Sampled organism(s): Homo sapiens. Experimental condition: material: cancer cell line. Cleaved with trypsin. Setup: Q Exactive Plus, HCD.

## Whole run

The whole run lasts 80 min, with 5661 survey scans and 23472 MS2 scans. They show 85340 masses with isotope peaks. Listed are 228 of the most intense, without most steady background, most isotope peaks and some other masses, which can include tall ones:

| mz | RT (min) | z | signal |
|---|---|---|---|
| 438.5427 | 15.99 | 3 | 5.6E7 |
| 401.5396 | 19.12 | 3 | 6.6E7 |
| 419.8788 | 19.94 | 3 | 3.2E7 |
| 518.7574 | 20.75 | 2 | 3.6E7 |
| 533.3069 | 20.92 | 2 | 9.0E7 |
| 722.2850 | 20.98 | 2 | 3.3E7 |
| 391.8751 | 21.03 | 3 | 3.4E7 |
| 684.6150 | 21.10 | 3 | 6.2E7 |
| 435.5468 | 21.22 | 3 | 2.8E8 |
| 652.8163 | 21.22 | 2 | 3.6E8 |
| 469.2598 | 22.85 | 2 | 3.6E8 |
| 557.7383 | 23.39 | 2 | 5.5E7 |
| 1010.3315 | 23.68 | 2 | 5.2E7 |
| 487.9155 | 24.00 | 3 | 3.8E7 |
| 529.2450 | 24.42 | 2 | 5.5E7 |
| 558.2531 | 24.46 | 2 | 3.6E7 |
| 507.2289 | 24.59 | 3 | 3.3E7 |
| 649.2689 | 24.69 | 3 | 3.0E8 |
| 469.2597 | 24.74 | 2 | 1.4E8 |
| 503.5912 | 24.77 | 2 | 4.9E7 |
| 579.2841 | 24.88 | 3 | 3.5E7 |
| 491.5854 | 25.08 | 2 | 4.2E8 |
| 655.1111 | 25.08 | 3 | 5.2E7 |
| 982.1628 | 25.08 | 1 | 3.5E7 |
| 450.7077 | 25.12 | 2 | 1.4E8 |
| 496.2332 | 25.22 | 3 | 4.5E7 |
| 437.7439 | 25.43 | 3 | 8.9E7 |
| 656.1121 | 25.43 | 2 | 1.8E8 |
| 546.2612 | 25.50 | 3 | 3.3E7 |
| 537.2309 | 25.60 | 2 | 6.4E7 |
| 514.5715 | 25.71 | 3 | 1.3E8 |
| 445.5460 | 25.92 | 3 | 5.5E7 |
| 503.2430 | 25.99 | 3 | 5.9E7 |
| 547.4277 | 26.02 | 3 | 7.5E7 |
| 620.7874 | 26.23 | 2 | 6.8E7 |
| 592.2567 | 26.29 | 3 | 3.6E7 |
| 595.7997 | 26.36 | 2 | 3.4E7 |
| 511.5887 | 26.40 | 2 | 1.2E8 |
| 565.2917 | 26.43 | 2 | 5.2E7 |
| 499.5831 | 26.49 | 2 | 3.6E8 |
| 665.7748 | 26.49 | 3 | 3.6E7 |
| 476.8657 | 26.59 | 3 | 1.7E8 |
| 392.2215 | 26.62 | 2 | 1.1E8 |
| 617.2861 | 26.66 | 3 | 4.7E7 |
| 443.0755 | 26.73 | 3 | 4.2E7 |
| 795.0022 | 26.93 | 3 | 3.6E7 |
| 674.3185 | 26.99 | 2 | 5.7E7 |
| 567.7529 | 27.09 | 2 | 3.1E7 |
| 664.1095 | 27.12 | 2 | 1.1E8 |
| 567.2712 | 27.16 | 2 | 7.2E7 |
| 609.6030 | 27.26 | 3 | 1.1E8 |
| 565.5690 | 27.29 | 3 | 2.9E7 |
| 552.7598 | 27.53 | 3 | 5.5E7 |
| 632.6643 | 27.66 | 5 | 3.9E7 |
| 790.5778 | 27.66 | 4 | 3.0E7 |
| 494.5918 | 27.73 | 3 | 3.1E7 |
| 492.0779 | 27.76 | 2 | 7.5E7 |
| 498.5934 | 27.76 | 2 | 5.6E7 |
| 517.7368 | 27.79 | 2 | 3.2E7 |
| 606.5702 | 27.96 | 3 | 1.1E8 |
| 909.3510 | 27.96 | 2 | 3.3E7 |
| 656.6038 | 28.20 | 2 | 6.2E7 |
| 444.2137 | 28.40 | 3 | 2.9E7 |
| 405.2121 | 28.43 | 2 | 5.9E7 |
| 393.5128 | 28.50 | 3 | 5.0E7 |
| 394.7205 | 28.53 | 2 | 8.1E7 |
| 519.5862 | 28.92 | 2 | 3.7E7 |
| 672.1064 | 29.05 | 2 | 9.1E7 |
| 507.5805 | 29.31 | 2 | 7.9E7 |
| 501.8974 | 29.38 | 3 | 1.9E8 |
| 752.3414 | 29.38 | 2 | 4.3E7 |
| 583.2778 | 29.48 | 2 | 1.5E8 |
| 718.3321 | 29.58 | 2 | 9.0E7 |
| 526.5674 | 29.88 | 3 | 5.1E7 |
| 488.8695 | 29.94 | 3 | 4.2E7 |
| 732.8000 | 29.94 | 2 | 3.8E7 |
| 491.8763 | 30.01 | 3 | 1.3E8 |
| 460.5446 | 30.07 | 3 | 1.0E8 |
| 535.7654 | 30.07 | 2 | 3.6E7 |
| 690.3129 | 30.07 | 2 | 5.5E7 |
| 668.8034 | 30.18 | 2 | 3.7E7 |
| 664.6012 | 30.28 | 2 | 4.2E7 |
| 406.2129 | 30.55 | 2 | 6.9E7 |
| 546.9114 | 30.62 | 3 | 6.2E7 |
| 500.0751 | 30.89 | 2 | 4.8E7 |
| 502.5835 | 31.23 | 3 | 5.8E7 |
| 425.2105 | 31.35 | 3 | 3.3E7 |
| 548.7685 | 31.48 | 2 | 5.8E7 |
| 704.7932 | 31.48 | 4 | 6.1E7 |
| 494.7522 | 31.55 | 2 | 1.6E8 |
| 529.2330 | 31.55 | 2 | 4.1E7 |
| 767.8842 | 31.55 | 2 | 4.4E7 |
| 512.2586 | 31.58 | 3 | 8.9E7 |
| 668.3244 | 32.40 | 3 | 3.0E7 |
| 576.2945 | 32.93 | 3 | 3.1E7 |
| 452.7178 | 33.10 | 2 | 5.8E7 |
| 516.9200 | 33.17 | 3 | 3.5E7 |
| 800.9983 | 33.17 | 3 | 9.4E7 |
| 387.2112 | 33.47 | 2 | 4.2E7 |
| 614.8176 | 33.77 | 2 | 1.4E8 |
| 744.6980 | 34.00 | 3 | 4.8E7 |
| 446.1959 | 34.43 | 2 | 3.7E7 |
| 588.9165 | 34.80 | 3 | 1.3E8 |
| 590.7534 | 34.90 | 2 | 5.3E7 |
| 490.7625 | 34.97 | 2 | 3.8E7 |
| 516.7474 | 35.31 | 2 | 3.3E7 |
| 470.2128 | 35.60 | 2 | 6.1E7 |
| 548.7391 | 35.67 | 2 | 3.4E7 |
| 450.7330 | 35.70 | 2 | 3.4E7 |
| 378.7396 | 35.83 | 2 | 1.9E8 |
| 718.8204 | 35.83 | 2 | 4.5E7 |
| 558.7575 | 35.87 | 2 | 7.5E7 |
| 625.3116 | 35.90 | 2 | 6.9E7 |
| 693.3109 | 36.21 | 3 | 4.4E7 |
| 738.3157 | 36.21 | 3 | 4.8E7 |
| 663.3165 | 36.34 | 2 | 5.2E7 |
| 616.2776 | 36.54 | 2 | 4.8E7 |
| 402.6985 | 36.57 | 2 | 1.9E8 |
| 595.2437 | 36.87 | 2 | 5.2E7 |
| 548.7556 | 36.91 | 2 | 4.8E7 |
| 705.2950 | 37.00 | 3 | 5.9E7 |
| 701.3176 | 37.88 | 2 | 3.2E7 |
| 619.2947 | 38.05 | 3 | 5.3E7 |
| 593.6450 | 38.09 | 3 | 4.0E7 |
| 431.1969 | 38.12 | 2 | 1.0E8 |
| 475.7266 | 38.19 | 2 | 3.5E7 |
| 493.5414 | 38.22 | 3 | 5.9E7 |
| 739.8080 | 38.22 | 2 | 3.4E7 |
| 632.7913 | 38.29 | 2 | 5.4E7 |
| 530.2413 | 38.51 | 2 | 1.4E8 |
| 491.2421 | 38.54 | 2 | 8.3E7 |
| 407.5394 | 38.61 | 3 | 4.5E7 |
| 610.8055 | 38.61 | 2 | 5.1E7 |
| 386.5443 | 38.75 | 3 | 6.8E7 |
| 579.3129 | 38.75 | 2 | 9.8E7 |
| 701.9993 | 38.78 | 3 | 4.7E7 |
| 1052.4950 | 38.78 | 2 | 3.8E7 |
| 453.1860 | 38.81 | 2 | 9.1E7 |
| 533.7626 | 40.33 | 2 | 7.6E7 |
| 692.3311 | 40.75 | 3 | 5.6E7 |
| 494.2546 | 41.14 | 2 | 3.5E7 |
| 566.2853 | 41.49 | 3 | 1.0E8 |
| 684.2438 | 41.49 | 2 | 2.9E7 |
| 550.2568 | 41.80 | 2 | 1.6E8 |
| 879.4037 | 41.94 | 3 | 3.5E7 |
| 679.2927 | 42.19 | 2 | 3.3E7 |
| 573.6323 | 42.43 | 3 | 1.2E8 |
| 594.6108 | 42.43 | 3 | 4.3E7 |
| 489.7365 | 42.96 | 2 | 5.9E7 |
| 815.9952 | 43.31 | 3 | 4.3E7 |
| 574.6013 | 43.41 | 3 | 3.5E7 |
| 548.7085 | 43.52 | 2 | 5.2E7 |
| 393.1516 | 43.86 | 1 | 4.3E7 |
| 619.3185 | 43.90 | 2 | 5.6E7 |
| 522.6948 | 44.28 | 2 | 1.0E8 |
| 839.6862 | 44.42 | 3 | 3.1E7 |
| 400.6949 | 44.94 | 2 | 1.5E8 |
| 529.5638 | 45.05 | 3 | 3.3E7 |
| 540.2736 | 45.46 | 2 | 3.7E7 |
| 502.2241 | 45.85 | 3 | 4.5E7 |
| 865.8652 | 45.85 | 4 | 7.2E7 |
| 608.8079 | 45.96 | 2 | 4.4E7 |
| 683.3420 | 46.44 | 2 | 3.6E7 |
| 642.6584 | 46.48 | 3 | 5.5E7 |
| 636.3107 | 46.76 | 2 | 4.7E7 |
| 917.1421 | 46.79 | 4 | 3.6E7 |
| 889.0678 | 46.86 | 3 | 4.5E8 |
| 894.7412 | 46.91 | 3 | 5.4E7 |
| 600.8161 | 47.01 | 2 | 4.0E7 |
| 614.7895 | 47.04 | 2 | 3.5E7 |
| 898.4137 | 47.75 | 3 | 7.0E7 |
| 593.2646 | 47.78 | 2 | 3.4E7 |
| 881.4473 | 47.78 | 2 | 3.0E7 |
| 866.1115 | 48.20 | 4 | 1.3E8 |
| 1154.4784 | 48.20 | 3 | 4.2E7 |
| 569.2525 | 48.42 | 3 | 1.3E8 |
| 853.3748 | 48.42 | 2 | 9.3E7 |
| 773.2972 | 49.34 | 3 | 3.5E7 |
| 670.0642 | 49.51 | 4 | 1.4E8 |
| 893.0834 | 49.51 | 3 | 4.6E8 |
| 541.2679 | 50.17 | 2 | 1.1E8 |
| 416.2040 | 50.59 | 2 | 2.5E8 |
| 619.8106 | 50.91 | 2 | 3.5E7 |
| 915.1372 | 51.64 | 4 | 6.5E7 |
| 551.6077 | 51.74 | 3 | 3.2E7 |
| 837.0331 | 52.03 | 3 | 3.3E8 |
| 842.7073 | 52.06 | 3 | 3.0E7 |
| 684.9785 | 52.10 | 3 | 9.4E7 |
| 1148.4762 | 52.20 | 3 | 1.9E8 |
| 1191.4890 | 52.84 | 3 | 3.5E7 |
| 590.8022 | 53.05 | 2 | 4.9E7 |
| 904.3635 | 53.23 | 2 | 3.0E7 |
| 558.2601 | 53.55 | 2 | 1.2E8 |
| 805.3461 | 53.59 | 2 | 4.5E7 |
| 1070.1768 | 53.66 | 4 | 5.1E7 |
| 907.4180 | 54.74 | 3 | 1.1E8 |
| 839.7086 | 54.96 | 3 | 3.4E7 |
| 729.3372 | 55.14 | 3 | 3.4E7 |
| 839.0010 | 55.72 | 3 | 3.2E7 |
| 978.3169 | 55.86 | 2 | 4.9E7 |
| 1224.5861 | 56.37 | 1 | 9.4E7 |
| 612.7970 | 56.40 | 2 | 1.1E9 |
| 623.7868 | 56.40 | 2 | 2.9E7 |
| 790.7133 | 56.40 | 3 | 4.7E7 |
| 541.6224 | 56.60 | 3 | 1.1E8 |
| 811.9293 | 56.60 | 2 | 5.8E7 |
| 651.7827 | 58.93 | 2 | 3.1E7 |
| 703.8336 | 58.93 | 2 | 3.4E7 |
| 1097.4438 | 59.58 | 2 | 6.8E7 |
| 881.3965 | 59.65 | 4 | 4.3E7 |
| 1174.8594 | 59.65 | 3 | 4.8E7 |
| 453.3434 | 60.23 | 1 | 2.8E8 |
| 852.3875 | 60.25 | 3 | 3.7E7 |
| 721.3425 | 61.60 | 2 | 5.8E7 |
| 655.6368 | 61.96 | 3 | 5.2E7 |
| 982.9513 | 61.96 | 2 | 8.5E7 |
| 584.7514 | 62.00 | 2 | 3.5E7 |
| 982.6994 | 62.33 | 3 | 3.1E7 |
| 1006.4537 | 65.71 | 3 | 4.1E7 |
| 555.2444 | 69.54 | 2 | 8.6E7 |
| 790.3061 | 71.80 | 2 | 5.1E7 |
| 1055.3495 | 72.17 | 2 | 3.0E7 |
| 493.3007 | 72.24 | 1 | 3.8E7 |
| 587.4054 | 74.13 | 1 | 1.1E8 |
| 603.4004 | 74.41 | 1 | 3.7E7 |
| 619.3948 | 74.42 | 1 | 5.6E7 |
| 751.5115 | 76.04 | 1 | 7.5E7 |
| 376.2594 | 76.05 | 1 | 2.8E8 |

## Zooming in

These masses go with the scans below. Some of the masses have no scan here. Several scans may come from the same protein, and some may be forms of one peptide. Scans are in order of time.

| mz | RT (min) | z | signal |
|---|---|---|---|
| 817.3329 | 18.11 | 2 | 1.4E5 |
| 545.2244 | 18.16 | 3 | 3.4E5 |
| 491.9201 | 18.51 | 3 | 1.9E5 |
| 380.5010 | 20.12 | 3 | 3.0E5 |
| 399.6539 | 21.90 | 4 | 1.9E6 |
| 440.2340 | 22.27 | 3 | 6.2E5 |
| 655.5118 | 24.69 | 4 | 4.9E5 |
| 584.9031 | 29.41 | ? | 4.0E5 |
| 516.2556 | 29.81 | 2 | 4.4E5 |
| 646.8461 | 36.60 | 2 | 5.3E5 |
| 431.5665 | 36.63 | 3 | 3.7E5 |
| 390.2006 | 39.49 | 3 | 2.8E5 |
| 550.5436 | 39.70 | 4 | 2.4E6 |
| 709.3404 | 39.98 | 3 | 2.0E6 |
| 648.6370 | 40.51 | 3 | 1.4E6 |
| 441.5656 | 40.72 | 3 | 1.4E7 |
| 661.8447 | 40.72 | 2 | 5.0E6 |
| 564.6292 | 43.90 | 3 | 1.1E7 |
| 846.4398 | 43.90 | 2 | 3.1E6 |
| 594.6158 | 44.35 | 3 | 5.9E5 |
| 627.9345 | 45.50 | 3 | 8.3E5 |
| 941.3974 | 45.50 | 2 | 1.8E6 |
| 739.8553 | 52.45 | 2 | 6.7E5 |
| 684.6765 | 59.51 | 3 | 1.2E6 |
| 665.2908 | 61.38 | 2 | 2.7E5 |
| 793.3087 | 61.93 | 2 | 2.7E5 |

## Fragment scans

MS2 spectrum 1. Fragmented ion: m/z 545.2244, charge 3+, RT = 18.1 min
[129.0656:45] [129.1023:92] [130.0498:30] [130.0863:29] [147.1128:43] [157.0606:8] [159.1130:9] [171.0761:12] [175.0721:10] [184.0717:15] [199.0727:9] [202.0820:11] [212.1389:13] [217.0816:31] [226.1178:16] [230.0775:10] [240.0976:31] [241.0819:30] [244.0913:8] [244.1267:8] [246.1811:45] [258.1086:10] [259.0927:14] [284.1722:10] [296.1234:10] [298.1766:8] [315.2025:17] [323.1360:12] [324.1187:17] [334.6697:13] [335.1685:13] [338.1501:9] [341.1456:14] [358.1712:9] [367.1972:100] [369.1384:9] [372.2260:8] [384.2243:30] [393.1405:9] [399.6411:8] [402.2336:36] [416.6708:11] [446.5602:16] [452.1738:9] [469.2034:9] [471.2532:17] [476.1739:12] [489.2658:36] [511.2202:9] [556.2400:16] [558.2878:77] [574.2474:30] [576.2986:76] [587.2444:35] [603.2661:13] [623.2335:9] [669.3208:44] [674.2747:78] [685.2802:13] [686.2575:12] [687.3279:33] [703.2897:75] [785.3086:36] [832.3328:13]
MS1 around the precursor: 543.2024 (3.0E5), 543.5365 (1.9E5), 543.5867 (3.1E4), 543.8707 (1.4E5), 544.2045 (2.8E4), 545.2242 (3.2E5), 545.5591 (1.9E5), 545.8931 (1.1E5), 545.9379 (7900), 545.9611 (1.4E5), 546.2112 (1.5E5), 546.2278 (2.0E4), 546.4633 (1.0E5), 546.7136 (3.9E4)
First choice: NDKSEEEQSSSS[Phospho]VK [high]; alternatively NDKSEEEQSSS[Phospho]SVK [very low]
Positional isomers that this scan does not fully resolve.
Protein: Heterogeneous nuclear ribonucleoproteins C1/C2 (HNRNPC, P07910)
Annotated peaks, assuming the first: 129.1023 is y1-H2O; 130.0863 is y1-NH3; 147.1128 is y1; 157.0606 is internal-SS-H2O; 171.0761 is b3-NH3++; 175.0721 is internal-SS; 199.0727 is internal-SE-H2O; 202.0820 is a2; 217.0816 is internal-SE; 230.0775 is b2; 240.0976 is internal-EQ-H2O; 241.0819 is internal-EE-H2O; 246.1811 is y2; 258.1086 is internal-EQ; 259.0927 is internal-EE; 315.2025 is y3-H3PO4; 341.1456 is b3-NH3; 358.1712 is b3; 402.2336 is y4-H3PO4; 416.6708 is b7++; 489.2658 is y5-H3PO4; 556.2400 is b5-H2O; 574.2474 is b5; 576.2986 is y6-H3PO4; 587.2444 is y5; 674.2747 is y6; 685.2802 is b6-H2O; 686.2575 is b6-NH3; 703.2897 is b6; 785.3086 is y7-NH3; 832.3328 is b7

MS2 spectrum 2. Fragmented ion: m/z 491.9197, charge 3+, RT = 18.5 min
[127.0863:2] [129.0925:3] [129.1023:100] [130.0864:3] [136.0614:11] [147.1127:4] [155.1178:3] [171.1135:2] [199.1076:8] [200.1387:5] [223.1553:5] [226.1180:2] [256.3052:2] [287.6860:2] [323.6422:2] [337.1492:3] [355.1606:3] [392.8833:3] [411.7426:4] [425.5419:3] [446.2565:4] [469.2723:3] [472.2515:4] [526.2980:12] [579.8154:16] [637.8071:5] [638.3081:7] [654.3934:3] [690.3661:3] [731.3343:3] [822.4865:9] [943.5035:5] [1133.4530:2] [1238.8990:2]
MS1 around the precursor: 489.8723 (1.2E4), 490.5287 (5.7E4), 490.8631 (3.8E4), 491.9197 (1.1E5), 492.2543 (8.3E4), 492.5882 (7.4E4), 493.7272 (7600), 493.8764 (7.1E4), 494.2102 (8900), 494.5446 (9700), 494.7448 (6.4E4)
First choice: AKPTSS[Phospho]PAKGPPQK [high]
Protein: Treacle protein (TCOF1, Q13428)
Annotated peaks: 129.1023 is y1-H2O; 130.0864 is y1-NH3; 147.1127 is y1; 200.1387 is b2; 411.7426 is y8++; 425.5419 is y12+++; 446.2565 is y9-H3PO4++; 469.2723 is y4; 526.2980 is y5; 637.8071 is y12++; 638.3081 is y12++ iso1; 654.3934 is y6; 822.4865 is y8

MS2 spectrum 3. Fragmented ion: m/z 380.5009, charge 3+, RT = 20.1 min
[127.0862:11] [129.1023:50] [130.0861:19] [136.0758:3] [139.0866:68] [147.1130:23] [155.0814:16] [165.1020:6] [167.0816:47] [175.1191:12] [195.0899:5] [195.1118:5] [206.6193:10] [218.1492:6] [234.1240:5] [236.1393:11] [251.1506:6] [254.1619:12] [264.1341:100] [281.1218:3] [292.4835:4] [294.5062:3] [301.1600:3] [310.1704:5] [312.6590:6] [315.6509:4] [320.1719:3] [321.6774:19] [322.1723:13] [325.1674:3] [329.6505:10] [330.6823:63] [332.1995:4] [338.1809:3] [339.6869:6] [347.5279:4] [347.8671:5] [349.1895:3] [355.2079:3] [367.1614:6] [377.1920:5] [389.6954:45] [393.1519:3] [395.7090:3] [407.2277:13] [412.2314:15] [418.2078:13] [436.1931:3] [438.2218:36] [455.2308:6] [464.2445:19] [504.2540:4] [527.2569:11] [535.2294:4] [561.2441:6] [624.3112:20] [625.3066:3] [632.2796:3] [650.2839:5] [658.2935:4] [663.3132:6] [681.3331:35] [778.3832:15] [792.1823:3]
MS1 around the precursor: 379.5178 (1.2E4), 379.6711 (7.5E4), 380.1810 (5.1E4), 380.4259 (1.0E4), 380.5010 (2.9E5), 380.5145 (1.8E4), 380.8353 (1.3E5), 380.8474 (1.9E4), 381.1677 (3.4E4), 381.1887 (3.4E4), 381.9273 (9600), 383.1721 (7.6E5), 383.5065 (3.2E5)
First choice: S[Phospho]PPPGPDGHAK [very high]
Protein: tRNA (guanine-N(7)-)-methyltransferase non-catalytic subunit WDR4 (WDR4, P57081)
Annotated peaks: 127.0862 is internal-PG-CO; 129.1023 is y1-H2O; 130.0861 is y1-NH3; 147.1130 is y1; 155.0814 is internal-PG; 167.0816 is b2-H3PO4; 195.0899 is internal-GH; 195.1118 is internal-PP; 206.6193 is y4++; 218.1492 is y2; 264.1341 is y5++; 292.4835 is y9+++; 312.6590 is y6++; 338.1809 is y3-NH3; 349.1895 is internal-PPPG; 355.2079 is y3; 367.1614 is internal-PGPD; 389.6954 is y8++; 412.2314 is y4; 418.2078 is b5-H3PO4; 438.2218 is y9++; 527.2569 is y5; 561.2441 is internal-PGPDGH; 624.3112 is y6; 681.3331 is y7; 778.3832 is y8

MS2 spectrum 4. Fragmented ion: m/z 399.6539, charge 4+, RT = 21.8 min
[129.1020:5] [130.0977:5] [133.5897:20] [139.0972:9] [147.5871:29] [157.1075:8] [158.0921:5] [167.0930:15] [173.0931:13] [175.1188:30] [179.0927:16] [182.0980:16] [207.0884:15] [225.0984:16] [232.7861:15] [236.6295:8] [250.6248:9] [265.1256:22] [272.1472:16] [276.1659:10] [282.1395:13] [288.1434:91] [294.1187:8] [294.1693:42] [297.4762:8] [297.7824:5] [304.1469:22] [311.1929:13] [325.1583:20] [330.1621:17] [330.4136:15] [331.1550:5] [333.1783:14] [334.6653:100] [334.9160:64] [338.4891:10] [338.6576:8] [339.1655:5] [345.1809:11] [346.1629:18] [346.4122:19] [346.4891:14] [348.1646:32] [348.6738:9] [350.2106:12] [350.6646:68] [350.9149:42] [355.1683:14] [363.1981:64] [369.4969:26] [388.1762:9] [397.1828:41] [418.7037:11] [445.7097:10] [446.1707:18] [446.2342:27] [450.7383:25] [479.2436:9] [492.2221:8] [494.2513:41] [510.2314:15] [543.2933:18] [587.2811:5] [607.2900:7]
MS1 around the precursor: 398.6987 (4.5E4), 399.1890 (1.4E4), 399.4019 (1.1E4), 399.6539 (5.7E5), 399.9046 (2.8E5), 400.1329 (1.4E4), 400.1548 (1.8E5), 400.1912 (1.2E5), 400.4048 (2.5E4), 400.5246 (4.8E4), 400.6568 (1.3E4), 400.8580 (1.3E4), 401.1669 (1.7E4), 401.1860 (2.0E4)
First choice: RHS[Phospho]HSHS[Phospho]PM[Oxidation]STR [low]; alternatively RHSHS[Phospho]HS[Phospho]PM[Oxidation]STR [low]
Positional isomers that this scan does not fully resolve.
Protein: Transformer-2 protein homolog beta (TRA2B, P62995)
Annotated peaks, assuming the first: 147.5871 is b2++; 157.1075 is y1-H2O; 158.0921 is y1-NH3; 175.1188 is y1; 182.0980 is b3-H3PO4++; 250.6248 is b4-H3PO4++; 272.1472 is y5-CH4SO++; 276.1659 is y2; 294.1693 is b2; 304.1469 is y5++; 338.6576 is y6-H3PO4++; 363.1981 is y3; 446.1707 is b7-H3PO4++; 446.2342 is y4-CH4SO; 492.2221 is y4-H2O; 510.2314 is y4; 587.2811 is b5-H3PO4; 607.2900 is y5

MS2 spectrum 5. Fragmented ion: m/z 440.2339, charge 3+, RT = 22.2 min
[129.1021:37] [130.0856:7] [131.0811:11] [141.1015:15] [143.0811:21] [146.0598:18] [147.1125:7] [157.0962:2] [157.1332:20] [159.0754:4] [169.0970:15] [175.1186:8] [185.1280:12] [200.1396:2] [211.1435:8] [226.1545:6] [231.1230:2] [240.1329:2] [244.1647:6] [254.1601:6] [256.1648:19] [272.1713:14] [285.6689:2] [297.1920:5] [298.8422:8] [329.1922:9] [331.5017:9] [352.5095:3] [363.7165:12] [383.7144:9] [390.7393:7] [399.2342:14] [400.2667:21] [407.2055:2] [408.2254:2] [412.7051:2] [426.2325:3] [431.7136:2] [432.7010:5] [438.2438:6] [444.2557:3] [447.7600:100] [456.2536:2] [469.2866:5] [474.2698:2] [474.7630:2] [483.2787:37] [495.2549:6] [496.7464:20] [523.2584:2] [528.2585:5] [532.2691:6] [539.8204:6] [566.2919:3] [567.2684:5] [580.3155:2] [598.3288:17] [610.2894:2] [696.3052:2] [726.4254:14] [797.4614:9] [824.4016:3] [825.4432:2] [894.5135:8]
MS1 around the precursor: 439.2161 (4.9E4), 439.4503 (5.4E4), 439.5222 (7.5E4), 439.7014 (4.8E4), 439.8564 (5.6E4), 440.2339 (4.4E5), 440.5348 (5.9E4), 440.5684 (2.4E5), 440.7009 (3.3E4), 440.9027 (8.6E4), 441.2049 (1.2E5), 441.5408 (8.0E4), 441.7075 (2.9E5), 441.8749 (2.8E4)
First choice: AALAPAKES[Phospho]PRK [very high]
Protein: Treacle protein (TCOF1, Q13428)
Annotated peaks: 129.1021 is y1-H2O; 130.0856 is y1-NH3; 141.1015 is internal-AP-CO; 143.0811 is b2; 147.1125 is y1; 157.1332 is internal-AL-CO; 169.0970 is internal-AP; 185.1280 is internal-AL; 200.1396 is internal-AK; 240.1329 is internal-APA; 254.1601 is internal-PR; 256.1648 is b3; 297.1920 is internal-PAK; 363.7165 is y6-H3PO4++; 399.2342 is y7-H3PO4++; 400.2667 is y3; 412.7051 is y6++; 426.2325 is internal-PAKE; 447.7600 is y8-H3PO4++; 469.2866 is y4-H3PO4; 483.2787 is y9-H3PO4++; 496.7464 is y8++; 523.2584 is y9-H2O++; 532.2691 is y9++; 539.8204 is y10-H3PO4++; 567.2684 is y4; 598.3288 is y5-H3PO4; 696.3052 is y5; 726.4254 is y6-H3PO4; 797.4614 is y7-H3PO4; 824.4016 is y6; 894.5135 is y8-H3PO4

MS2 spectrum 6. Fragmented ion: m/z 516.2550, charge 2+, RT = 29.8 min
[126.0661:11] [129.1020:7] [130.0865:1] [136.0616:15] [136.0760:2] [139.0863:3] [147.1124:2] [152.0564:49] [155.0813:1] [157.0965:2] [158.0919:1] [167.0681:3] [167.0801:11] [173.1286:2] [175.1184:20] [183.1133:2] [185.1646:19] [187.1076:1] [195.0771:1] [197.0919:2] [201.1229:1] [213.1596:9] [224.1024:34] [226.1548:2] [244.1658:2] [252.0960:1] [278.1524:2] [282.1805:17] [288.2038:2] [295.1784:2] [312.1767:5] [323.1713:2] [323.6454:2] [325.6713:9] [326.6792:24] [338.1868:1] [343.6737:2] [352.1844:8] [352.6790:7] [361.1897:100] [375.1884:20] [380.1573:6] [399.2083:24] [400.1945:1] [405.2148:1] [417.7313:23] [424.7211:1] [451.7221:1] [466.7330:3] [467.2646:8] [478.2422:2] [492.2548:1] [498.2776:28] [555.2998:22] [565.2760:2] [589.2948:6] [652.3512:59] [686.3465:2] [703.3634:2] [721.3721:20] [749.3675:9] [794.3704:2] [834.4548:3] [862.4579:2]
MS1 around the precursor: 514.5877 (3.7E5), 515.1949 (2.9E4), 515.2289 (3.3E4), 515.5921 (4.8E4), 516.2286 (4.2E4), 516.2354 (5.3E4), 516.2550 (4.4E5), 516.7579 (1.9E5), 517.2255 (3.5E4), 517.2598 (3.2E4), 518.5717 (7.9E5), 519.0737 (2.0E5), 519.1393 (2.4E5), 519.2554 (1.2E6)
First choice: VLS[Phospho]PGVSHR [very high]
Protein: Mediator of DNA damage checkpoint protein 1 (MDC1, Q14676)
Annotated peaks: 129.1020 is internal-GV-CO; 155.0813 is internal-PG; 157.0965 is internal-GV; 158.0919 is y1-NH3; 175.1184 is y1; 185.1646 is a2; 187.1076 is internal-VS; 213.1596 is b2; 278.1524 is y5++; 282.1805 is b3-H3PO4; 312.1767 is y2; 326.6792 is y6++; 361.1897 is y7-H3PO4++; 380.1573 is b3; 399.2083 is y3; 417.7313 is y8-H3PO4++; 467.2646 is prec-H3PO4++; 478.2422 is internal-PGVSH; 498.2776 is y4; 555.2998 is y5; 652.3512 is y6; 721.3721 is y7-H3PO4; 834.4548 is y8-H3PO4

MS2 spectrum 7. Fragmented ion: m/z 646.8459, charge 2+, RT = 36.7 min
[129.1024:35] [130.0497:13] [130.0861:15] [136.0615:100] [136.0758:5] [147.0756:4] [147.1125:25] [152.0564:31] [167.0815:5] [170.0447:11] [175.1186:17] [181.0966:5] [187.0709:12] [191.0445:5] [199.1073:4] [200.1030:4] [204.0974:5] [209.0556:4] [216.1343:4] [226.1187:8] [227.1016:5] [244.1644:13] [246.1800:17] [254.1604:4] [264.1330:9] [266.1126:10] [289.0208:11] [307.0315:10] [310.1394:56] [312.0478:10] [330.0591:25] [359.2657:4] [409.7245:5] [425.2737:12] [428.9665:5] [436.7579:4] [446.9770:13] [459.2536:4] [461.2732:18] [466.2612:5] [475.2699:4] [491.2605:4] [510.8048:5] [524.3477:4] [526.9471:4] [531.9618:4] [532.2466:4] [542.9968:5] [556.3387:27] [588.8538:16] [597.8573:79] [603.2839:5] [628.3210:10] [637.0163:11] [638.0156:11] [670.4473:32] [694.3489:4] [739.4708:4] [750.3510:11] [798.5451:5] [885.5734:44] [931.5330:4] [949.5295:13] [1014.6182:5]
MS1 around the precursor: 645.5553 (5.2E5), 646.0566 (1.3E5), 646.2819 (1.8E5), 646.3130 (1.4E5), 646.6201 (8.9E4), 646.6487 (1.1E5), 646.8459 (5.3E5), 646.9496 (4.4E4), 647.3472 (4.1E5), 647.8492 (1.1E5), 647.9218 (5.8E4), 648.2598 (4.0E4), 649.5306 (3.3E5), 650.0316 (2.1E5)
First choice: T[Phospho]PESKPTILVK [very high]
Protein: RRP15-like protein (RRP15, Q9Y3B9)
Annotated peaks: 129.1024 is y1-H2O; 130.0861 is y1-NH3; 147.1125 is y1; 181.0966 is b2-H3PO4; 246.1800 is y2; 310.1394 is b3-H3PO4; 359.2657 is y3; 425.2737 is internal-PTIL; 475.2699 is b9-H3PO4++; 556.3387 is y10++; 597.8573 is prec-H3PO4++; 670.4473 is y6; 798.5451 is y7; 885.5734 is y8; 949.5295 is b9-H3PO4; 1014.6182 is y9

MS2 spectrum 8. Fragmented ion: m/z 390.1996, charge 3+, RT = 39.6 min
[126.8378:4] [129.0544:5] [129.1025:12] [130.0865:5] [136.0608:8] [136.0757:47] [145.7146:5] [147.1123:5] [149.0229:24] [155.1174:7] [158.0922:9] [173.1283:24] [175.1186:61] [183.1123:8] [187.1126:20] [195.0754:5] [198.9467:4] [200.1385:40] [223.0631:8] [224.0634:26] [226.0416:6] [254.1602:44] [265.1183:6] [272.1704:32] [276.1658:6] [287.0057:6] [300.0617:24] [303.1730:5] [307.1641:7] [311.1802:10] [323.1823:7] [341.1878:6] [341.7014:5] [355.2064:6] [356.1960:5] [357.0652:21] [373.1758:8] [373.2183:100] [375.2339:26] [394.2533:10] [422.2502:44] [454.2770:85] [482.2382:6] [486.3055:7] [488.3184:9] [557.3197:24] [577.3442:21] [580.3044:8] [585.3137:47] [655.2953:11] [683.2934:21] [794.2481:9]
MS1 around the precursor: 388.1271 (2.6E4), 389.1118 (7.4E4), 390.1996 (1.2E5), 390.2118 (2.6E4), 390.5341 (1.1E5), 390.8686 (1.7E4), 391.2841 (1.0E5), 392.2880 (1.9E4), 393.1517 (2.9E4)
First choice: RPS[Phospho]VYLPTR [very high]
Protein: DET1- and DDB1-associated protein 1 (DDA1, Q9BW61)
Annotated peaks: 136.0757 is Y immonium; 158.0922 is y1-NH3; 175.1186 is y1; 187.1126 is y3++; 254.1602 is b2; 276.1658 is y2; 323.1823 is b3-H3PO4; 355.2064 is y3-H2O; 356.1960 is y3-NH3; 373.2183 is y3; 422.2502 is b4-H3PO4; 486.3055 is y4; 585.3137 is b5-H3PO4; 655.2953 is a5; 683.2934 is b5

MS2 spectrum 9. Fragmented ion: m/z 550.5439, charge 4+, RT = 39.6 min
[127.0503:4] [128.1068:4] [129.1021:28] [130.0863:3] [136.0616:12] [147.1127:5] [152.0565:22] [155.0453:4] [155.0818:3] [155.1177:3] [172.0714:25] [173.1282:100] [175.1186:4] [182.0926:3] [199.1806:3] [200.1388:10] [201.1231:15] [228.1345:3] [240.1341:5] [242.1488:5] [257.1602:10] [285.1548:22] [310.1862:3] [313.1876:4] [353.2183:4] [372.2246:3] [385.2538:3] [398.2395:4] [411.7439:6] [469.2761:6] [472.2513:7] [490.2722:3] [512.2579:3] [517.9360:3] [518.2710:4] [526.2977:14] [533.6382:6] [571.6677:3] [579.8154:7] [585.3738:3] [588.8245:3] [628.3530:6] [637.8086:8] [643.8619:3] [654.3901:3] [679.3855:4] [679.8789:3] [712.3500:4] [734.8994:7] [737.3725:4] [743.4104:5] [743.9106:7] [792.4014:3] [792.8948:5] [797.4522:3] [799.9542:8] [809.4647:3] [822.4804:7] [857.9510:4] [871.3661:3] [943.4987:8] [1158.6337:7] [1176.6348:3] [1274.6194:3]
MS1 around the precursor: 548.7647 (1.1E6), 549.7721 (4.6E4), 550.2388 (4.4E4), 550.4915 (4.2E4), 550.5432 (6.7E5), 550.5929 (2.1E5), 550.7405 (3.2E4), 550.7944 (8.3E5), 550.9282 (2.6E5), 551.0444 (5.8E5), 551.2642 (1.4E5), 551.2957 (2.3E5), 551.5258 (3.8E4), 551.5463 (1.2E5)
Relative to scan 2, the neutral mass is about 725.41 Da heavier. The peaks in common include scan 2's y1, y4, y5, y6, y8, y8++ and y12++.
First choice: SLGNILQAKPTSS[Phospho]PAKGPPQK [moderate]; alternatively SLGNILQAKPTS[Phospho]SPAKGPPQK [very low]; alternatively SLGNILQAKPT[Phospho]SSPAKGPPQK [very low]
Positional isomers that this scan does not fully resolve.
Protein: Treacle protein (TCOF1, Q13428)
Annotated peaks, assuming the first: 129.1021 is y1-H2O; 130.0863 is y1-NH3; 147.1127 is y1; 155.0818 is internal-GP; 172.0714 is internal-GN; 173.1282 is a2; 200.1388 is internal-AK; 201.1231 is b2; 228.1345 is internal-NI; 240.1341 is b3-H2O; 242.1488 is internal-LQ; 257.1602 is y2-H2O; 285.1548 is internal-LGN; 313.1876 is internal-LQA; 372.2246 is y3; 398.2395 is internal-LGNI; 411.7439 is y8++; 469.2761 is y4; 526.2977 is y5; 588.8245 is y12-H3PO4++; 637.8086 is y12++; 654.3901 is y6; 737.3725 is y14++; 792.4014 is y15-H2O++; 792.8948 is y15-NH3++; 797.4522 is b8; 822.4804 is y8; 857.9510 is y16++; 1176.6348 is y12-H3PO4; 1274.6194 is y12

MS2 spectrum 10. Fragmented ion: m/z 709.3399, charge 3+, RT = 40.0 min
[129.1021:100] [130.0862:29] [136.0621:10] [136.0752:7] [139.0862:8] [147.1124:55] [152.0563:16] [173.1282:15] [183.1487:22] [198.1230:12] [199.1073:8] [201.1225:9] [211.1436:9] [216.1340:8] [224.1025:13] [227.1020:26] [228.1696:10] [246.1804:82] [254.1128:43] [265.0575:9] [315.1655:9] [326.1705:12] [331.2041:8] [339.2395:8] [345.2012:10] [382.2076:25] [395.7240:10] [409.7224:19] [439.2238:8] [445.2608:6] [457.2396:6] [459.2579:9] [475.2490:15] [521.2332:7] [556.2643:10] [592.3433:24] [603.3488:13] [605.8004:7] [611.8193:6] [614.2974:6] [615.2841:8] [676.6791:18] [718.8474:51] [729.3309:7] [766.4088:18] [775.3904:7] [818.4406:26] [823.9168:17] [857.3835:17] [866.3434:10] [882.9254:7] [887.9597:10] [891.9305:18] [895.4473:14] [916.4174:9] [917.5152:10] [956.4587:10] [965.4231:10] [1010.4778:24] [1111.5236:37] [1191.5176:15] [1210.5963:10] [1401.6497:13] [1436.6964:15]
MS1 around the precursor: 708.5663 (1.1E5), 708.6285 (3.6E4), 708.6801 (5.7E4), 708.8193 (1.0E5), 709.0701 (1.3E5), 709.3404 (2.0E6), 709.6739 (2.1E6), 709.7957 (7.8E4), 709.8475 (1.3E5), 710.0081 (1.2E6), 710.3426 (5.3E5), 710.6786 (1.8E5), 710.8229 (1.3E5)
First choice: S[Phospho]PSKPLPEVTDEYKNDVK [high]
Protein: Lupus La protein (SSB, P05455)
Annotated peaks: 129.1021 is y1-H2O; 130.0862 is y1-NH3; 136.0752 is Y immonium; 147.1124 is y1; 173.1282 is internal-VT-CO; 183.1487 is internal-PL-CO; 198.1230 is internal-SK-H2O; 199.1073 is internal-PE-CO; 201.1225 is internal-VT; 211.1436 is internal-PL; 216.1340 is internal-SK; 227.1020 is internal-PE; 228.1696 is y2-H2O; 246.1804 is y2; 254.1128 is b3-H3PO4; 265.0575 is b2; 326.1705 is internal-PEV; 339.2395 is internal-KPL; 345.2012 is b7-H3PO4++; 382.2076 is b4-H3PO4; 409.7224 is b8-H3PO4++; 439.2238 is y7-H2O++; 457.2396 is y4-H2O; 459.2579 is b9-H3PO4++; 475.2490 is y4; 521.2332 is internal-YKND; 556.2643 is y9++; 592.3433 is b6-H3PO4; 603.3488 is y5; 605.8004 is y10++; 676.6791 is prec-H3PO4+++; 718.8474 is y12++; 766.4088 is y6; 775.3904 is y13++; 818.4406 is b8-H3PO4; 823.9168 is y14++; 887.9597 is y15++; 891.9305 is b16-H3PO4++; 895.4473 is y7; 916.4174 is b8; 917.5152 is b9-H3PO4; 1010.4778 is y8; 1111.5236 is y9; 1210.5963 is y10; 1436.6964 is y12

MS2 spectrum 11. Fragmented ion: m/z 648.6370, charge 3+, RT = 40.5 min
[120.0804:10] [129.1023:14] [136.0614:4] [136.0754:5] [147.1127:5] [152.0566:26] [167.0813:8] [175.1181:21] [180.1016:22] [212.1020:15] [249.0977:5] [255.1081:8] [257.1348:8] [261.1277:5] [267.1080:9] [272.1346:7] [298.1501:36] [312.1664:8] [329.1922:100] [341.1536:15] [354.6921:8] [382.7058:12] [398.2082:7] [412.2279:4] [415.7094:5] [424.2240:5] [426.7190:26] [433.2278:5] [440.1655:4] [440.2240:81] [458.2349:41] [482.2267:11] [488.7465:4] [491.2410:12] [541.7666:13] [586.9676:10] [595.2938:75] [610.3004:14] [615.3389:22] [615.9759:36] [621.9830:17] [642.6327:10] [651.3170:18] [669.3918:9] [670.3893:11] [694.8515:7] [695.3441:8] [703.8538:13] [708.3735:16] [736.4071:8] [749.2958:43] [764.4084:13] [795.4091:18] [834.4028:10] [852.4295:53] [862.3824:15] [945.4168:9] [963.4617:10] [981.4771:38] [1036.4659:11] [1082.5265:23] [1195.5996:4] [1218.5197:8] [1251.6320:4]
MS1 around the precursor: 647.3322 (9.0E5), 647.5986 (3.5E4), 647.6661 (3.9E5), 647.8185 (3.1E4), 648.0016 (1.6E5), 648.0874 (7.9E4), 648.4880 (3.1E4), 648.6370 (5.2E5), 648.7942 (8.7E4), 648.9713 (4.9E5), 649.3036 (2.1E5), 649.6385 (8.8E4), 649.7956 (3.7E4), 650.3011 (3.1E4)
First choice: DRS[Phospho]VPNLTEGSLHEPGR [very high]
Protein: Ankyrin repeat domain-containing protein 27 (ANKRD27, Q96NW4)
Annotated peaks: 175.1181 is y1; 212.1020 is internal-PN; 249.0977 is internal-HE-H2O; 255.1081 is b2-NH3; 267.1080 is internal-HE; 272.1346 is b2; 298.1501 is y5++; 312.1664 is y3-NH3; 329.1922 is y3; 341.1536 is b3-H3PO4; 354.6921 is y6++; 382.7058 is b7-H3PO4++; 398.2082 is y7++; 426.7190 is y8++; 433.2278 is b8-H3PO4++; 440.2240 is b4-H3PO4; 458.2349 is y4; 491.2410 is y9++; 541.7666 is y10++; 595.2938 is y5; 615.9759 is prec-H3PO4+++; 642.6327 is prec-H2O+++; 651.3170 is b6-H3PO4; 694.8515 is b13-H3PO4++; 695.3441 is y13-NH3++; 703.8538 is y13++; 708.3735 is y6; 749.2958 is b6; 764.4084 is b7-H3PO4; 795.4091 is y7; 852.4295 is y8; 862.3824 is b7; 945.4168 is b8-H2O; 963.4617 is y9-H2O; 981.4771 is y9; 1082.5265 is y10; 1195.5996 is y11; 1218.5197 is b11-H2O; 1251.6320 is b12-H3PO4

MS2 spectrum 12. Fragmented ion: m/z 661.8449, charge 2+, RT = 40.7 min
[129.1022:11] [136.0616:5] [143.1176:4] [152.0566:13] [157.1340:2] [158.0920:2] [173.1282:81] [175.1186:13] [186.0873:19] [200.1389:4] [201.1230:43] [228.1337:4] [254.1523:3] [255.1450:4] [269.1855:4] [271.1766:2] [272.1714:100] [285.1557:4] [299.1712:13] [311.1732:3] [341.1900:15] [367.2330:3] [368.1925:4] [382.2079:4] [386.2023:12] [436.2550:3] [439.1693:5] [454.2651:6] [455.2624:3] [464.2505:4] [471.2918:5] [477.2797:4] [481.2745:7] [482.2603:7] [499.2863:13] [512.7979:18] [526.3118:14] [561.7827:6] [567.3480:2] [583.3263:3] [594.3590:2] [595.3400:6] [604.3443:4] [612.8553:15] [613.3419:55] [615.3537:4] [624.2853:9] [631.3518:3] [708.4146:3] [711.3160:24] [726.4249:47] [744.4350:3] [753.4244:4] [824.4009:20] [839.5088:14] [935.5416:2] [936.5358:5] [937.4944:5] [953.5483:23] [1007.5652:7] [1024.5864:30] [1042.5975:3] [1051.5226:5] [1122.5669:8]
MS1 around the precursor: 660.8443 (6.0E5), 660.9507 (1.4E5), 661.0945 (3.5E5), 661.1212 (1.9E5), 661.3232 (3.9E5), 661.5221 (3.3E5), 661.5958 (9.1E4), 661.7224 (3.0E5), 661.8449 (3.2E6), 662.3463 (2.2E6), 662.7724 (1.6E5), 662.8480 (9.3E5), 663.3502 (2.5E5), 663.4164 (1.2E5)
First choice: TVANLLSGKS[Phospho]PR [very high]
Protein: Treacle protein (TCOF1, Q13428)
Annotated peaks: 158.0920 is y1-NH3; 173.1282 is a2; 175.1186 is y1; 186.0873 is internal-AN; 200.1389 is internal-NL-CO; 201.1230 is b2; 228.1337 is internal-NL; 254.1523 is b3-H2O; 255.1450 is y2-NH3; 272.1714 is y2; 285.1557 is internal-VAN; 299.1712 is internal-ANL; 341.1900 is y3-H3PO4; 368.1925 is b4-H2O; 386.2023 is b4; 439.1693 is y3; 471.2918 is a5; 481.2745 is b5-H2O; 482.2603 is b5-NH3; 499.2863 is b5; 512.7979 is y10-H3PO4++; 526.3118 is y5-H3PO4; 561.7827 is y10++; 594.3590 is b6-H2O; 595.3400 is b6-NH3; 612.8553 is prec-H3PO4++; 613.3419 is y6-H3PO4; 624.2853 is y5; 711.3160 is y6; 726.4249 is y7-H3PO4; 824.4009 is y7; 839.5088 is y8-H3PO4; 953.5483 is b10-H3PO4; 1024.5864 is y10-H3PO4; 1051.5226 is b10; 1122.5669 is y10

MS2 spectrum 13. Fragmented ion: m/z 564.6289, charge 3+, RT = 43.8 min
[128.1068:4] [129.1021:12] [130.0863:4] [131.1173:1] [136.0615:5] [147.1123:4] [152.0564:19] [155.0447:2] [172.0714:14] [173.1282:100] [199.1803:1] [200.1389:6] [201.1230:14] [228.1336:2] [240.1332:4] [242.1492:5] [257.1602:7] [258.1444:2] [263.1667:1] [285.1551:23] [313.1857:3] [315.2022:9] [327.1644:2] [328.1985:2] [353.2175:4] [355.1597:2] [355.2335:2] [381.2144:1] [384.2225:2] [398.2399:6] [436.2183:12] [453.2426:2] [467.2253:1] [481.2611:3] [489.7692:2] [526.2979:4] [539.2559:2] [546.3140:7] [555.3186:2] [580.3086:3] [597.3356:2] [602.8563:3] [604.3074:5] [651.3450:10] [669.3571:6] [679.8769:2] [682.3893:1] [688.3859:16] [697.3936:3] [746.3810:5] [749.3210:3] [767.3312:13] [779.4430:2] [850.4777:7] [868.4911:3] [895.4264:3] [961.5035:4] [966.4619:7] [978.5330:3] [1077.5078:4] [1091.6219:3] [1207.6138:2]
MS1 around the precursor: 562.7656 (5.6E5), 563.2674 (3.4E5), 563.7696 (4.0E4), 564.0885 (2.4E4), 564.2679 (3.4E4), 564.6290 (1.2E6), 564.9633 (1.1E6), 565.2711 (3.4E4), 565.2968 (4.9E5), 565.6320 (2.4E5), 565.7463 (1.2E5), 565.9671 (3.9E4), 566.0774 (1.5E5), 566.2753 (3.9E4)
First choice: SLGNILQAKPTSS[Phospho]PAK [high]; alternatively SLGNILQAKPTS[Phospho]SPAK [very low]
Positional isomers that this scan does not fully resolve.
Protein: Treacle protein (TCOF1, Q13428)
Annotated peaks, assuming the first: 129.1021 is y1-H2O; 130.0863 is y1-NH3; 147.1123 is y1; 172.0714 is internal-GN; 173.1282 is a2; 200.1389 is y2-H2O; 201.1230 is b2; 228.1336 is internal-NI; 240.1332 is b3-H2O; 242.1492 is internal-LQ; 258.1444 is b3; 285.1551 is internal-LGN; 313.1857 is internal-LQA; 315.2022 is y3; 328.1985 is internal-QAK; 355.1597 is b4-NH3; 355.2335 is internal-ILQ; 384.2225 is y4-H3PO4; 398.2399 is internal-LGNI; 539.2559 is y10-NH3++; 555.3186 is y11-H3PO4++; 604.3074 is y11++; 669.3571 is y7-H3PO4; 697.3936 is y14-H3PO4++; 746.3810 is y14++; 749.3210 is y7-H2O; 767.3312 is y7; 779.4430 is b8-H2O; 868.4911 is y9-H3PO4; 895.4264 is y8; 966.4619 is y9; 1207.6138 is y11

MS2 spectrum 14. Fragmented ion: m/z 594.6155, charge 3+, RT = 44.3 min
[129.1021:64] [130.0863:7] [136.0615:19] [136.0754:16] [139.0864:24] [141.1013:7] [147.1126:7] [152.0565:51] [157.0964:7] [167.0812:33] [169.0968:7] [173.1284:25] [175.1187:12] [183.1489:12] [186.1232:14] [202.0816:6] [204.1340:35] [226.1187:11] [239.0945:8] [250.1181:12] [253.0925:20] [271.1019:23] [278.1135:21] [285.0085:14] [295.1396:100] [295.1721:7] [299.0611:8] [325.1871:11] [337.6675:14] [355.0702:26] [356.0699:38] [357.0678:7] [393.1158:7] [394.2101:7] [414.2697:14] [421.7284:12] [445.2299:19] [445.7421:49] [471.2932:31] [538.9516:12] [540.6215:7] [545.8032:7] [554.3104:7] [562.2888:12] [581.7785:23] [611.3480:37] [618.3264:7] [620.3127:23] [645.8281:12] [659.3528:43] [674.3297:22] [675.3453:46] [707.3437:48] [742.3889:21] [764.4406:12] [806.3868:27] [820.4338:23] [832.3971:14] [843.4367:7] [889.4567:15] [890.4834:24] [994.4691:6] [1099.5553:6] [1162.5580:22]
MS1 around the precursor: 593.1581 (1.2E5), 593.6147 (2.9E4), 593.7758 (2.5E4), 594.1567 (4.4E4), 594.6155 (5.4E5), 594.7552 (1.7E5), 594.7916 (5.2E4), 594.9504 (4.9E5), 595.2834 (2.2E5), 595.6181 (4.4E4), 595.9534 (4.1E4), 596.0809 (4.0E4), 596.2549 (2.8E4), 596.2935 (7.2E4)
First choice: S[Phospho]PQVKPASTMGM[Oxidation]GPLGK [high]; alternatively S[Phospho]PQVKPASTM[Oxidation]GMGPLGK [very low]
Positional isomers that this scan does not fully resolve.
Protein: Treacle protein (TCOF1, Q13428)
Annotated peaks, assuming the first: 129.1021 is y1-H2O; 130.0863 is y1-NH3; 147.1126 is y1; 167.0812 is b2-H3PO4; 186.1232 is y2-H2O; 204.1340 is y2; 295.1396 is b3-H3PO4; 325.1871 is internal-PQV; 393.1158 is b3; 394.2101 is b4-H3PO4; 414.2697 is y4; 471.2932 is y5; 538.9516 is y16+++; 581.7785 is y12++; 611.3480 is y7-CH4SO; 618.3264 is y6; 645.8281 is y13++; 675.3453 is y7; 742.3889 is y8-CH4SO; 806.3868 is y8; 843.4367 is y9-CH4SO; 994.4691 is y10; 1162.5580 is y12

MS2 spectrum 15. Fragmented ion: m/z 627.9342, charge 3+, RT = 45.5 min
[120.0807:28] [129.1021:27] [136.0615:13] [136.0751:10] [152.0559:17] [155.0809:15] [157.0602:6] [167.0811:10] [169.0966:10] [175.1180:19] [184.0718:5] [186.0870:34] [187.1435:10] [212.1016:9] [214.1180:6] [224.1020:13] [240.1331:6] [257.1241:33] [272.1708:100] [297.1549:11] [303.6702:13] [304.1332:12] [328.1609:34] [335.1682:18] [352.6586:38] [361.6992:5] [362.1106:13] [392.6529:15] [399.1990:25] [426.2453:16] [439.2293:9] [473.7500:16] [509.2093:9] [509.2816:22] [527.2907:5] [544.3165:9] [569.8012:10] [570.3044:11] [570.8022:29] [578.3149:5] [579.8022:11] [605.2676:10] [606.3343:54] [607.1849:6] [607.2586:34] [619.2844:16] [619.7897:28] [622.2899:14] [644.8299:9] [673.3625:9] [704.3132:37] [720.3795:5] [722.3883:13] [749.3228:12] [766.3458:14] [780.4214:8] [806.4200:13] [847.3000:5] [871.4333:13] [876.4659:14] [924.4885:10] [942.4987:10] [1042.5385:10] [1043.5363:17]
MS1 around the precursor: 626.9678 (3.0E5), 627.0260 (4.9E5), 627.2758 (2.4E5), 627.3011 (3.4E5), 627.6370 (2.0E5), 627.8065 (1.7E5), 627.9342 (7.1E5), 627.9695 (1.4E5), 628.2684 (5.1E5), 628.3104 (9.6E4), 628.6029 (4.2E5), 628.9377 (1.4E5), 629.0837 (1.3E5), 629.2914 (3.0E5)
First choice: NS[Phospho]PNNISGISNPPGT[Phospho]PR [very high]
Protein: Single-stranded DNA-binding protein 3 (SSBP3, Q9BWW4)
Annotated peaks: 175.1180 is y1; 184.0718 is b2-H3PO4; 272.1708 is y2; 303.6702 is y6-H3PO4++; 304.1332 is y5++; 352.6586 is y6++; 439.2293 is internal-PNNI; 509.2093 is b5-H3PO4; 509.2816 is y5-H3PO4; 606.3343 is y6-H3PO4; 607.1849 is b5; 607.2586 is y5; 622.2899 is b6-H3PO4; 704.3132 is y6; 720.3795 is y7-H3PO4; 766.3458 is b8-H3PO4; 847.3000 is b8-NH3

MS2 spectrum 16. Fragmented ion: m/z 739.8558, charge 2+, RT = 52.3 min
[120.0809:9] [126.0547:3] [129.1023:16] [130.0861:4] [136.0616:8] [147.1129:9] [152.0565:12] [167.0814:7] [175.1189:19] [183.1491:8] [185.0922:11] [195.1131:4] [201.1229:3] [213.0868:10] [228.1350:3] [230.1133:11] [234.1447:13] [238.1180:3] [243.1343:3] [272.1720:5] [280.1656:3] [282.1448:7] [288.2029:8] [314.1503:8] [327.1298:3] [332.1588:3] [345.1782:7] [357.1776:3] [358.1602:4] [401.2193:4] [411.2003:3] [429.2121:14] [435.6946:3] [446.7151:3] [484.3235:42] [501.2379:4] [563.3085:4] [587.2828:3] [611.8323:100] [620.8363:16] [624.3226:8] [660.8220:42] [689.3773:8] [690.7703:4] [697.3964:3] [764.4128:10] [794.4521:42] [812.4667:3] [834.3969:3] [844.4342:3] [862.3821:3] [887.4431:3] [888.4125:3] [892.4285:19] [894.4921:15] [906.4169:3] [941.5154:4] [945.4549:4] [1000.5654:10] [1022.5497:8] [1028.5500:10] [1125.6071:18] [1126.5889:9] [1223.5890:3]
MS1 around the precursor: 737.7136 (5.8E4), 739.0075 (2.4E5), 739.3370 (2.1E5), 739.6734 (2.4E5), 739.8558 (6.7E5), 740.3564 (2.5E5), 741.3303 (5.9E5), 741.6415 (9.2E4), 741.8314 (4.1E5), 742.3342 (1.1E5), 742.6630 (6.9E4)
First choice: ASPPSFPSGS[Phospho]PVLR [moderate]; alternatively ASPPSFPS[Phospho]GSPVLR [very low]
Positional isomers that this scan does not fully resolve.
Protein: Protein FAM117A (FAM117A, Q9C073)
Annotated peaks, assuming the first: 120.0809 is F immonium; 167.0814 is internal-SP-H2O; 175.1189 is y1; 185.0922 is internal-SP; 195.1131 is internal-PP; 228.1350 is a3; 238.1180 is b3-H2O; 282.1448 is internal-SPP; 288.2029 is y2; 314.1503 is internal-PSF-H2O; 332.1588 is internal-PSF; 429.2121 is internal-PPSF; 446.7151 is y8++; 484.3235 is y4; 563.3085 is y11-H3PO4++; 587.2828 is b6; 611.8323 is y12-H3PO4++; 660.8220 is y12++; 697.3964 is y7-H3PO4; 794.4521 is y8-H3PO4; 892.4285 is y8; 941.5154 is y9-H3PO4; 1028.5500 is y10-H3PO4; 1125.6071 is y11-H3PO4; 1223.5890 is y11

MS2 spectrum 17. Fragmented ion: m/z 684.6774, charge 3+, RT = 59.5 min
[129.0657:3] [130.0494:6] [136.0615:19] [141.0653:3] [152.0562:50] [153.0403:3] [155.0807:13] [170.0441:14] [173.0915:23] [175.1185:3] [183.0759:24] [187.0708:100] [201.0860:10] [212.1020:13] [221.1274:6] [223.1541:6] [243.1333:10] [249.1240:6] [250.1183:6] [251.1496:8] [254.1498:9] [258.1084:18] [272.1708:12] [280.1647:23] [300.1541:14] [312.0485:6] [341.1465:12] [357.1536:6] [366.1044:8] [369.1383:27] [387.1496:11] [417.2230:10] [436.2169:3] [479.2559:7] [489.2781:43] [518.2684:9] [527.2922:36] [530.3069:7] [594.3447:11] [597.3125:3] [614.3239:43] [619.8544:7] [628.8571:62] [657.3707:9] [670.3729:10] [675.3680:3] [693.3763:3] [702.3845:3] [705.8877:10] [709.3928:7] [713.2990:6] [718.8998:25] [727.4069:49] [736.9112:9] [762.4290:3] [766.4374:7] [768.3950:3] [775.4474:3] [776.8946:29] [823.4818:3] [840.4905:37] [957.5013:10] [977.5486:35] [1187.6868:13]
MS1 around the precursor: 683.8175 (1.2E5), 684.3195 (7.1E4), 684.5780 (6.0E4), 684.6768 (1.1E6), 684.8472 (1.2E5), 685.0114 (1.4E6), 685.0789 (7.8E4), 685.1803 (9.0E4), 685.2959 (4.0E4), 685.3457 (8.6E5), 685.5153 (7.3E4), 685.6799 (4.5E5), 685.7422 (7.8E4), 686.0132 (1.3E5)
First choice: EAGELPTS[Phospho]PLHLLSPGTPR [very high]
Protein: Lethal(3)malignant brain tumor-like protein 2 (L3MBTL2, Q969R5)
Annotated peaks: 129.0657 is internal-AG; 155.0807 is internal-PG; 173.0915 is a2; 175.1185 is y1; 183.0759 is b2-H2O; 187.0708 is internal-GE; 201.0860 is b2; 223.1541 is internal-LH-CO; 243.1333 is internal-EL; 251.1496 is internal-LH; 258.1084 is b3; 272.1708 is y2; 300.1541 is internal-GEL; 366.1044 is internal-PTS[Phospho]; 369.1383 is b4-H2O; 387.1496 is b4; 489.2781 is y9++; 527.2922 is y5; 594.3447 is y11++; 614.3239 is y6; 628.8571 is y12-H3PO4++; 709.3928 is y7-H2O; 713.2990 is internal-PTS[Phospho]PLH; 727.4069 is y7; 776.8946 is y14++; 840.4905 is y8; 977.5486 is y9; 1187.6868 is y11

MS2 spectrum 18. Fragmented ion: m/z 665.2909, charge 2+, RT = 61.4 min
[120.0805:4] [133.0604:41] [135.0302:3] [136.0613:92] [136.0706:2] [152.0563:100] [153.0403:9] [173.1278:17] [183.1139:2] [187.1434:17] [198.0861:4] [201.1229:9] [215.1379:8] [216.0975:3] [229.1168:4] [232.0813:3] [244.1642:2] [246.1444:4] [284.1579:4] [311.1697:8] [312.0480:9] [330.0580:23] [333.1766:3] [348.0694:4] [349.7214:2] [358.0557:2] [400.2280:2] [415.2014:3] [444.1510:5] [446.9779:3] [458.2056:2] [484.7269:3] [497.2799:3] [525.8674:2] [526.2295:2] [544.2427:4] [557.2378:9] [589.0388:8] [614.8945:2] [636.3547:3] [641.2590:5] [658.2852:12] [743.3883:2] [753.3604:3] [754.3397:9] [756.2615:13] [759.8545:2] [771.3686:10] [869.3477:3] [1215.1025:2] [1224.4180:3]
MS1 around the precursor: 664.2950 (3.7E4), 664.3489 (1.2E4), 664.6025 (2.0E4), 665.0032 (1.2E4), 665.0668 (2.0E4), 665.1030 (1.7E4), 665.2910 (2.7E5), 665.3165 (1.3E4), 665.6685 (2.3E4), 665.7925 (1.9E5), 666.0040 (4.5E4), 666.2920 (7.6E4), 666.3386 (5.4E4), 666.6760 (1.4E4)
First choice: TLS[Phospho]MENIQSLN [very high]
Protein: ELKS/Rab6-interacting/CAST family member 1 (ERC1, Q8IUD2) (or a close relative)
Annotated peaks: 133.0604 is y1; 187.1434 is a2; 215.1379 is b2; 229.1168 is y2-NH3; 246.1444 is y2; 284.1579 is b3-H3PO4; 333.1766 is y3; 415.2014 is b4-H3PO4; 544.2427 is b5-H3PO4; 658.2852 is b6-H3PO4; 756.2615 is b6; 771.3686 is b7-H3PO4; 869.3477 is b7

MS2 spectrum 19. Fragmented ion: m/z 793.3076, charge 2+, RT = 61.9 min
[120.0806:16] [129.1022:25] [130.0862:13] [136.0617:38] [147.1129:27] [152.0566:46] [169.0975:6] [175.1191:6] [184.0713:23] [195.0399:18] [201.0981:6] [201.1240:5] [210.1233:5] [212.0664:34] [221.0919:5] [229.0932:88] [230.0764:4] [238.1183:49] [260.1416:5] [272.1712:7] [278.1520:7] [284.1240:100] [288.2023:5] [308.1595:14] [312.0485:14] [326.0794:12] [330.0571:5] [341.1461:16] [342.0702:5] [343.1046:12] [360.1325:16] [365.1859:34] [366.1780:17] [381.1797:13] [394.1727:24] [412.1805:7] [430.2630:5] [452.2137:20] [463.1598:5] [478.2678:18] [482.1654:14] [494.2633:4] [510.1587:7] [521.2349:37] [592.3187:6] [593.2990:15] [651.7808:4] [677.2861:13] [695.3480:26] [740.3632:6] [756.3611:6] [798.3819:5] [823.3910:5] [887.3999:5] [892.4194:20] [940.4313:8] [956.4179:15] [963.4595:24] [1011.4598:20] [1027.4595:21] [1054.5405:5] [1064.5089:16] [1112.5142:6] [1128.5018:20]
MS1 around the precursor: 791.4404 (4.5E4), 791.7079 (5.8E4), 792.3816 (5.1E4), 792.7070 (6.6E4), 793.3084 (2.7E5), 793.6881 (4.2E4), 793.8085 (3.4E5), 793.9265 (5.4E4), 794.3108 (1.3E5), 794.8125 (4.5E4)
First choice: NNMTAS[Phospho]M[Oxidation]FDLSMK [very high]
Protein: Rab11 family-interacting protein 1 (RAB11FIP1, Q6WKZ4) (or a close relative)
Annotated peaks: 120.0806 is F immonium; 129.1022 is y1-H2O; 130.0862 is y1-NH3; 147.1129 is y1; 201.0981 is a2; 212.0664 is b2-NH3; 229.0932 is b2; 260.1416 is y2-H2O; 278.1520 is y2; 343.1046 is b3-NH3; 360.1325 is b3; 365.1859 is y3; 478.2678 is y4; 593.2990 is y5; 740.3632 is y6; 887.3999 is y7; 956.4179 is y8-H3PO4; 1027.4595 is y9-H3PO4; 1128.5018 is y10-H3PO4

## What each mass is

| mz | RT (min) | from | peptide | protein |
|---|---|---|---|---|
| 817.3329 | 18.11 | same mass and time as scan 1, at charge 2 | NDKSEEEQSSSS[Phospho]VK (site uncertain) | HNRNPC |
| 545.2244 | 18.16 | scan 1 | NDKSEEEQSSSS[Phospho]VK (site uncertain) | HNRNPC |
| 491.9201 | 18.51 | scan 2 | AKPTSS[Phospho]PAKGPPQK | TCOF1 |
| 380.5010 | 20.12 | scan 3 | S[Phospho]PPPGPDGHAK | WDR4 |
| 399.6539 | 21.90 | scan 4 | RHS[Phospho]HSHS[Phospho]PM[Oxidation]STR (site uncertain) | TRA2B |
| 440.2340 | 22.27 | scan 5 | AALAPAKES[Phospho]PRK | TCOF1 |
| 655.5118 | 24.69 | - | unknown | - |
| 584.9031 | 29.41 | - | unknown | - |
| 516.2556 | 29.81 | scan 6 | VLS[Phospho]PGVSHR | MDC1 |
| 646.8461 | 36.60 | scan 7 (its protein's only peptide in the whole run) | T[Phospho]PESKPTILVK | RRP15 (rests on one peptide) |
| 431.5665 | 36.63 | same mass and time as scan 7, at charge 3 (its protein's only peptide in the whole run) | T[Phospho]PESKPTILVK | RRP15 (rests on one peptide) |
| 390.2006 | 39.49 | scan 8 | RPS[Phospho]VYLPTR | DDA1 |
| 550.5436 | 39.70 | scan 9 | SLGNILQAKPTSS[Phospho]PAKGPPQK (site uncertain) | TCOF1 |
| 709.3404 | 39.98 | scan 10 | S[Phospho]PSKPLPEVTDEYKNDVK | SSB |
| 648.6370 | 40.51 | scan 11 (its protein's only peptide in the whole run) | DRS[Phospho]VPNLTEGSLHEPGR | ANKRD27 (rests on one peptide) |
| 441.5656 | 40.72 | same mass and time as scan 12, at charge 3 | TVANLLSGKS[Phospho]PR | TCOF1 |
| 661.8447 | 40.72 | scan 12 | TVANLLSGKS[Phospho]PR | TCOF1 |
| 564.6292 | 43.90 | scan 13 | SLGNILQAKPTSS[Phospho]PAK (site uncertain) | TCOF1 |
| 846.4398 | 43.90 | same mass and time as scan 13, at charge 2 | SLGNILQAKPTSS[Phospho]PAK (site uncertain) | TCOF1 |
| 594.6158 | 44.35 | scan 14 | S[Phospho]PQVKPASTMGM[Oxidation]GPLGK (site uncertain) | TCOF1 |
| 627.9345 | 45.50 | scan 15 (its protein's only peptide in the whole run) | NS[Phospho]PNNISGISNPPGT[Phospho]PR | SSBP3 (rests on one peptide) |
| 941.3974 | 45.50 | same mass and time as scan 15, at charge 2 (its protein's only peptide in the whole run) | NS[Phospho]PNNISGISNPPGT[Phospho]PR | SSBP3 (rests on one peptide) |
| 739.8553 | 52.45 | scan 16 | ASPPSFPSGS[Phospho]PVLR (site uncertain) | FAM117A |
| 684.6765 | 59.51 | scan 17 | EAGELPTS[Phospho]PLHLLSPGTPR | L3MBTL2 |
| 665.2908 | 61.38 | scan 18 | TLS[Phospho]MENIQSLN | ERC1 (or a close relative) |
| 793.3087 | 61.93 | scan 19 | NNMTAS[Phospho]M[Oxidation]FDLSMK | RAB11FIP1 (or a close relative) |

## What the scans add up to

- Scans 2, 5, 9, 12, 13 and 14: 6 peptides of Treacle protein (TCOF1, Q13428). These scans cover residues 147-158, 503-519, 571-591 and 898-909 of its 1488 residues.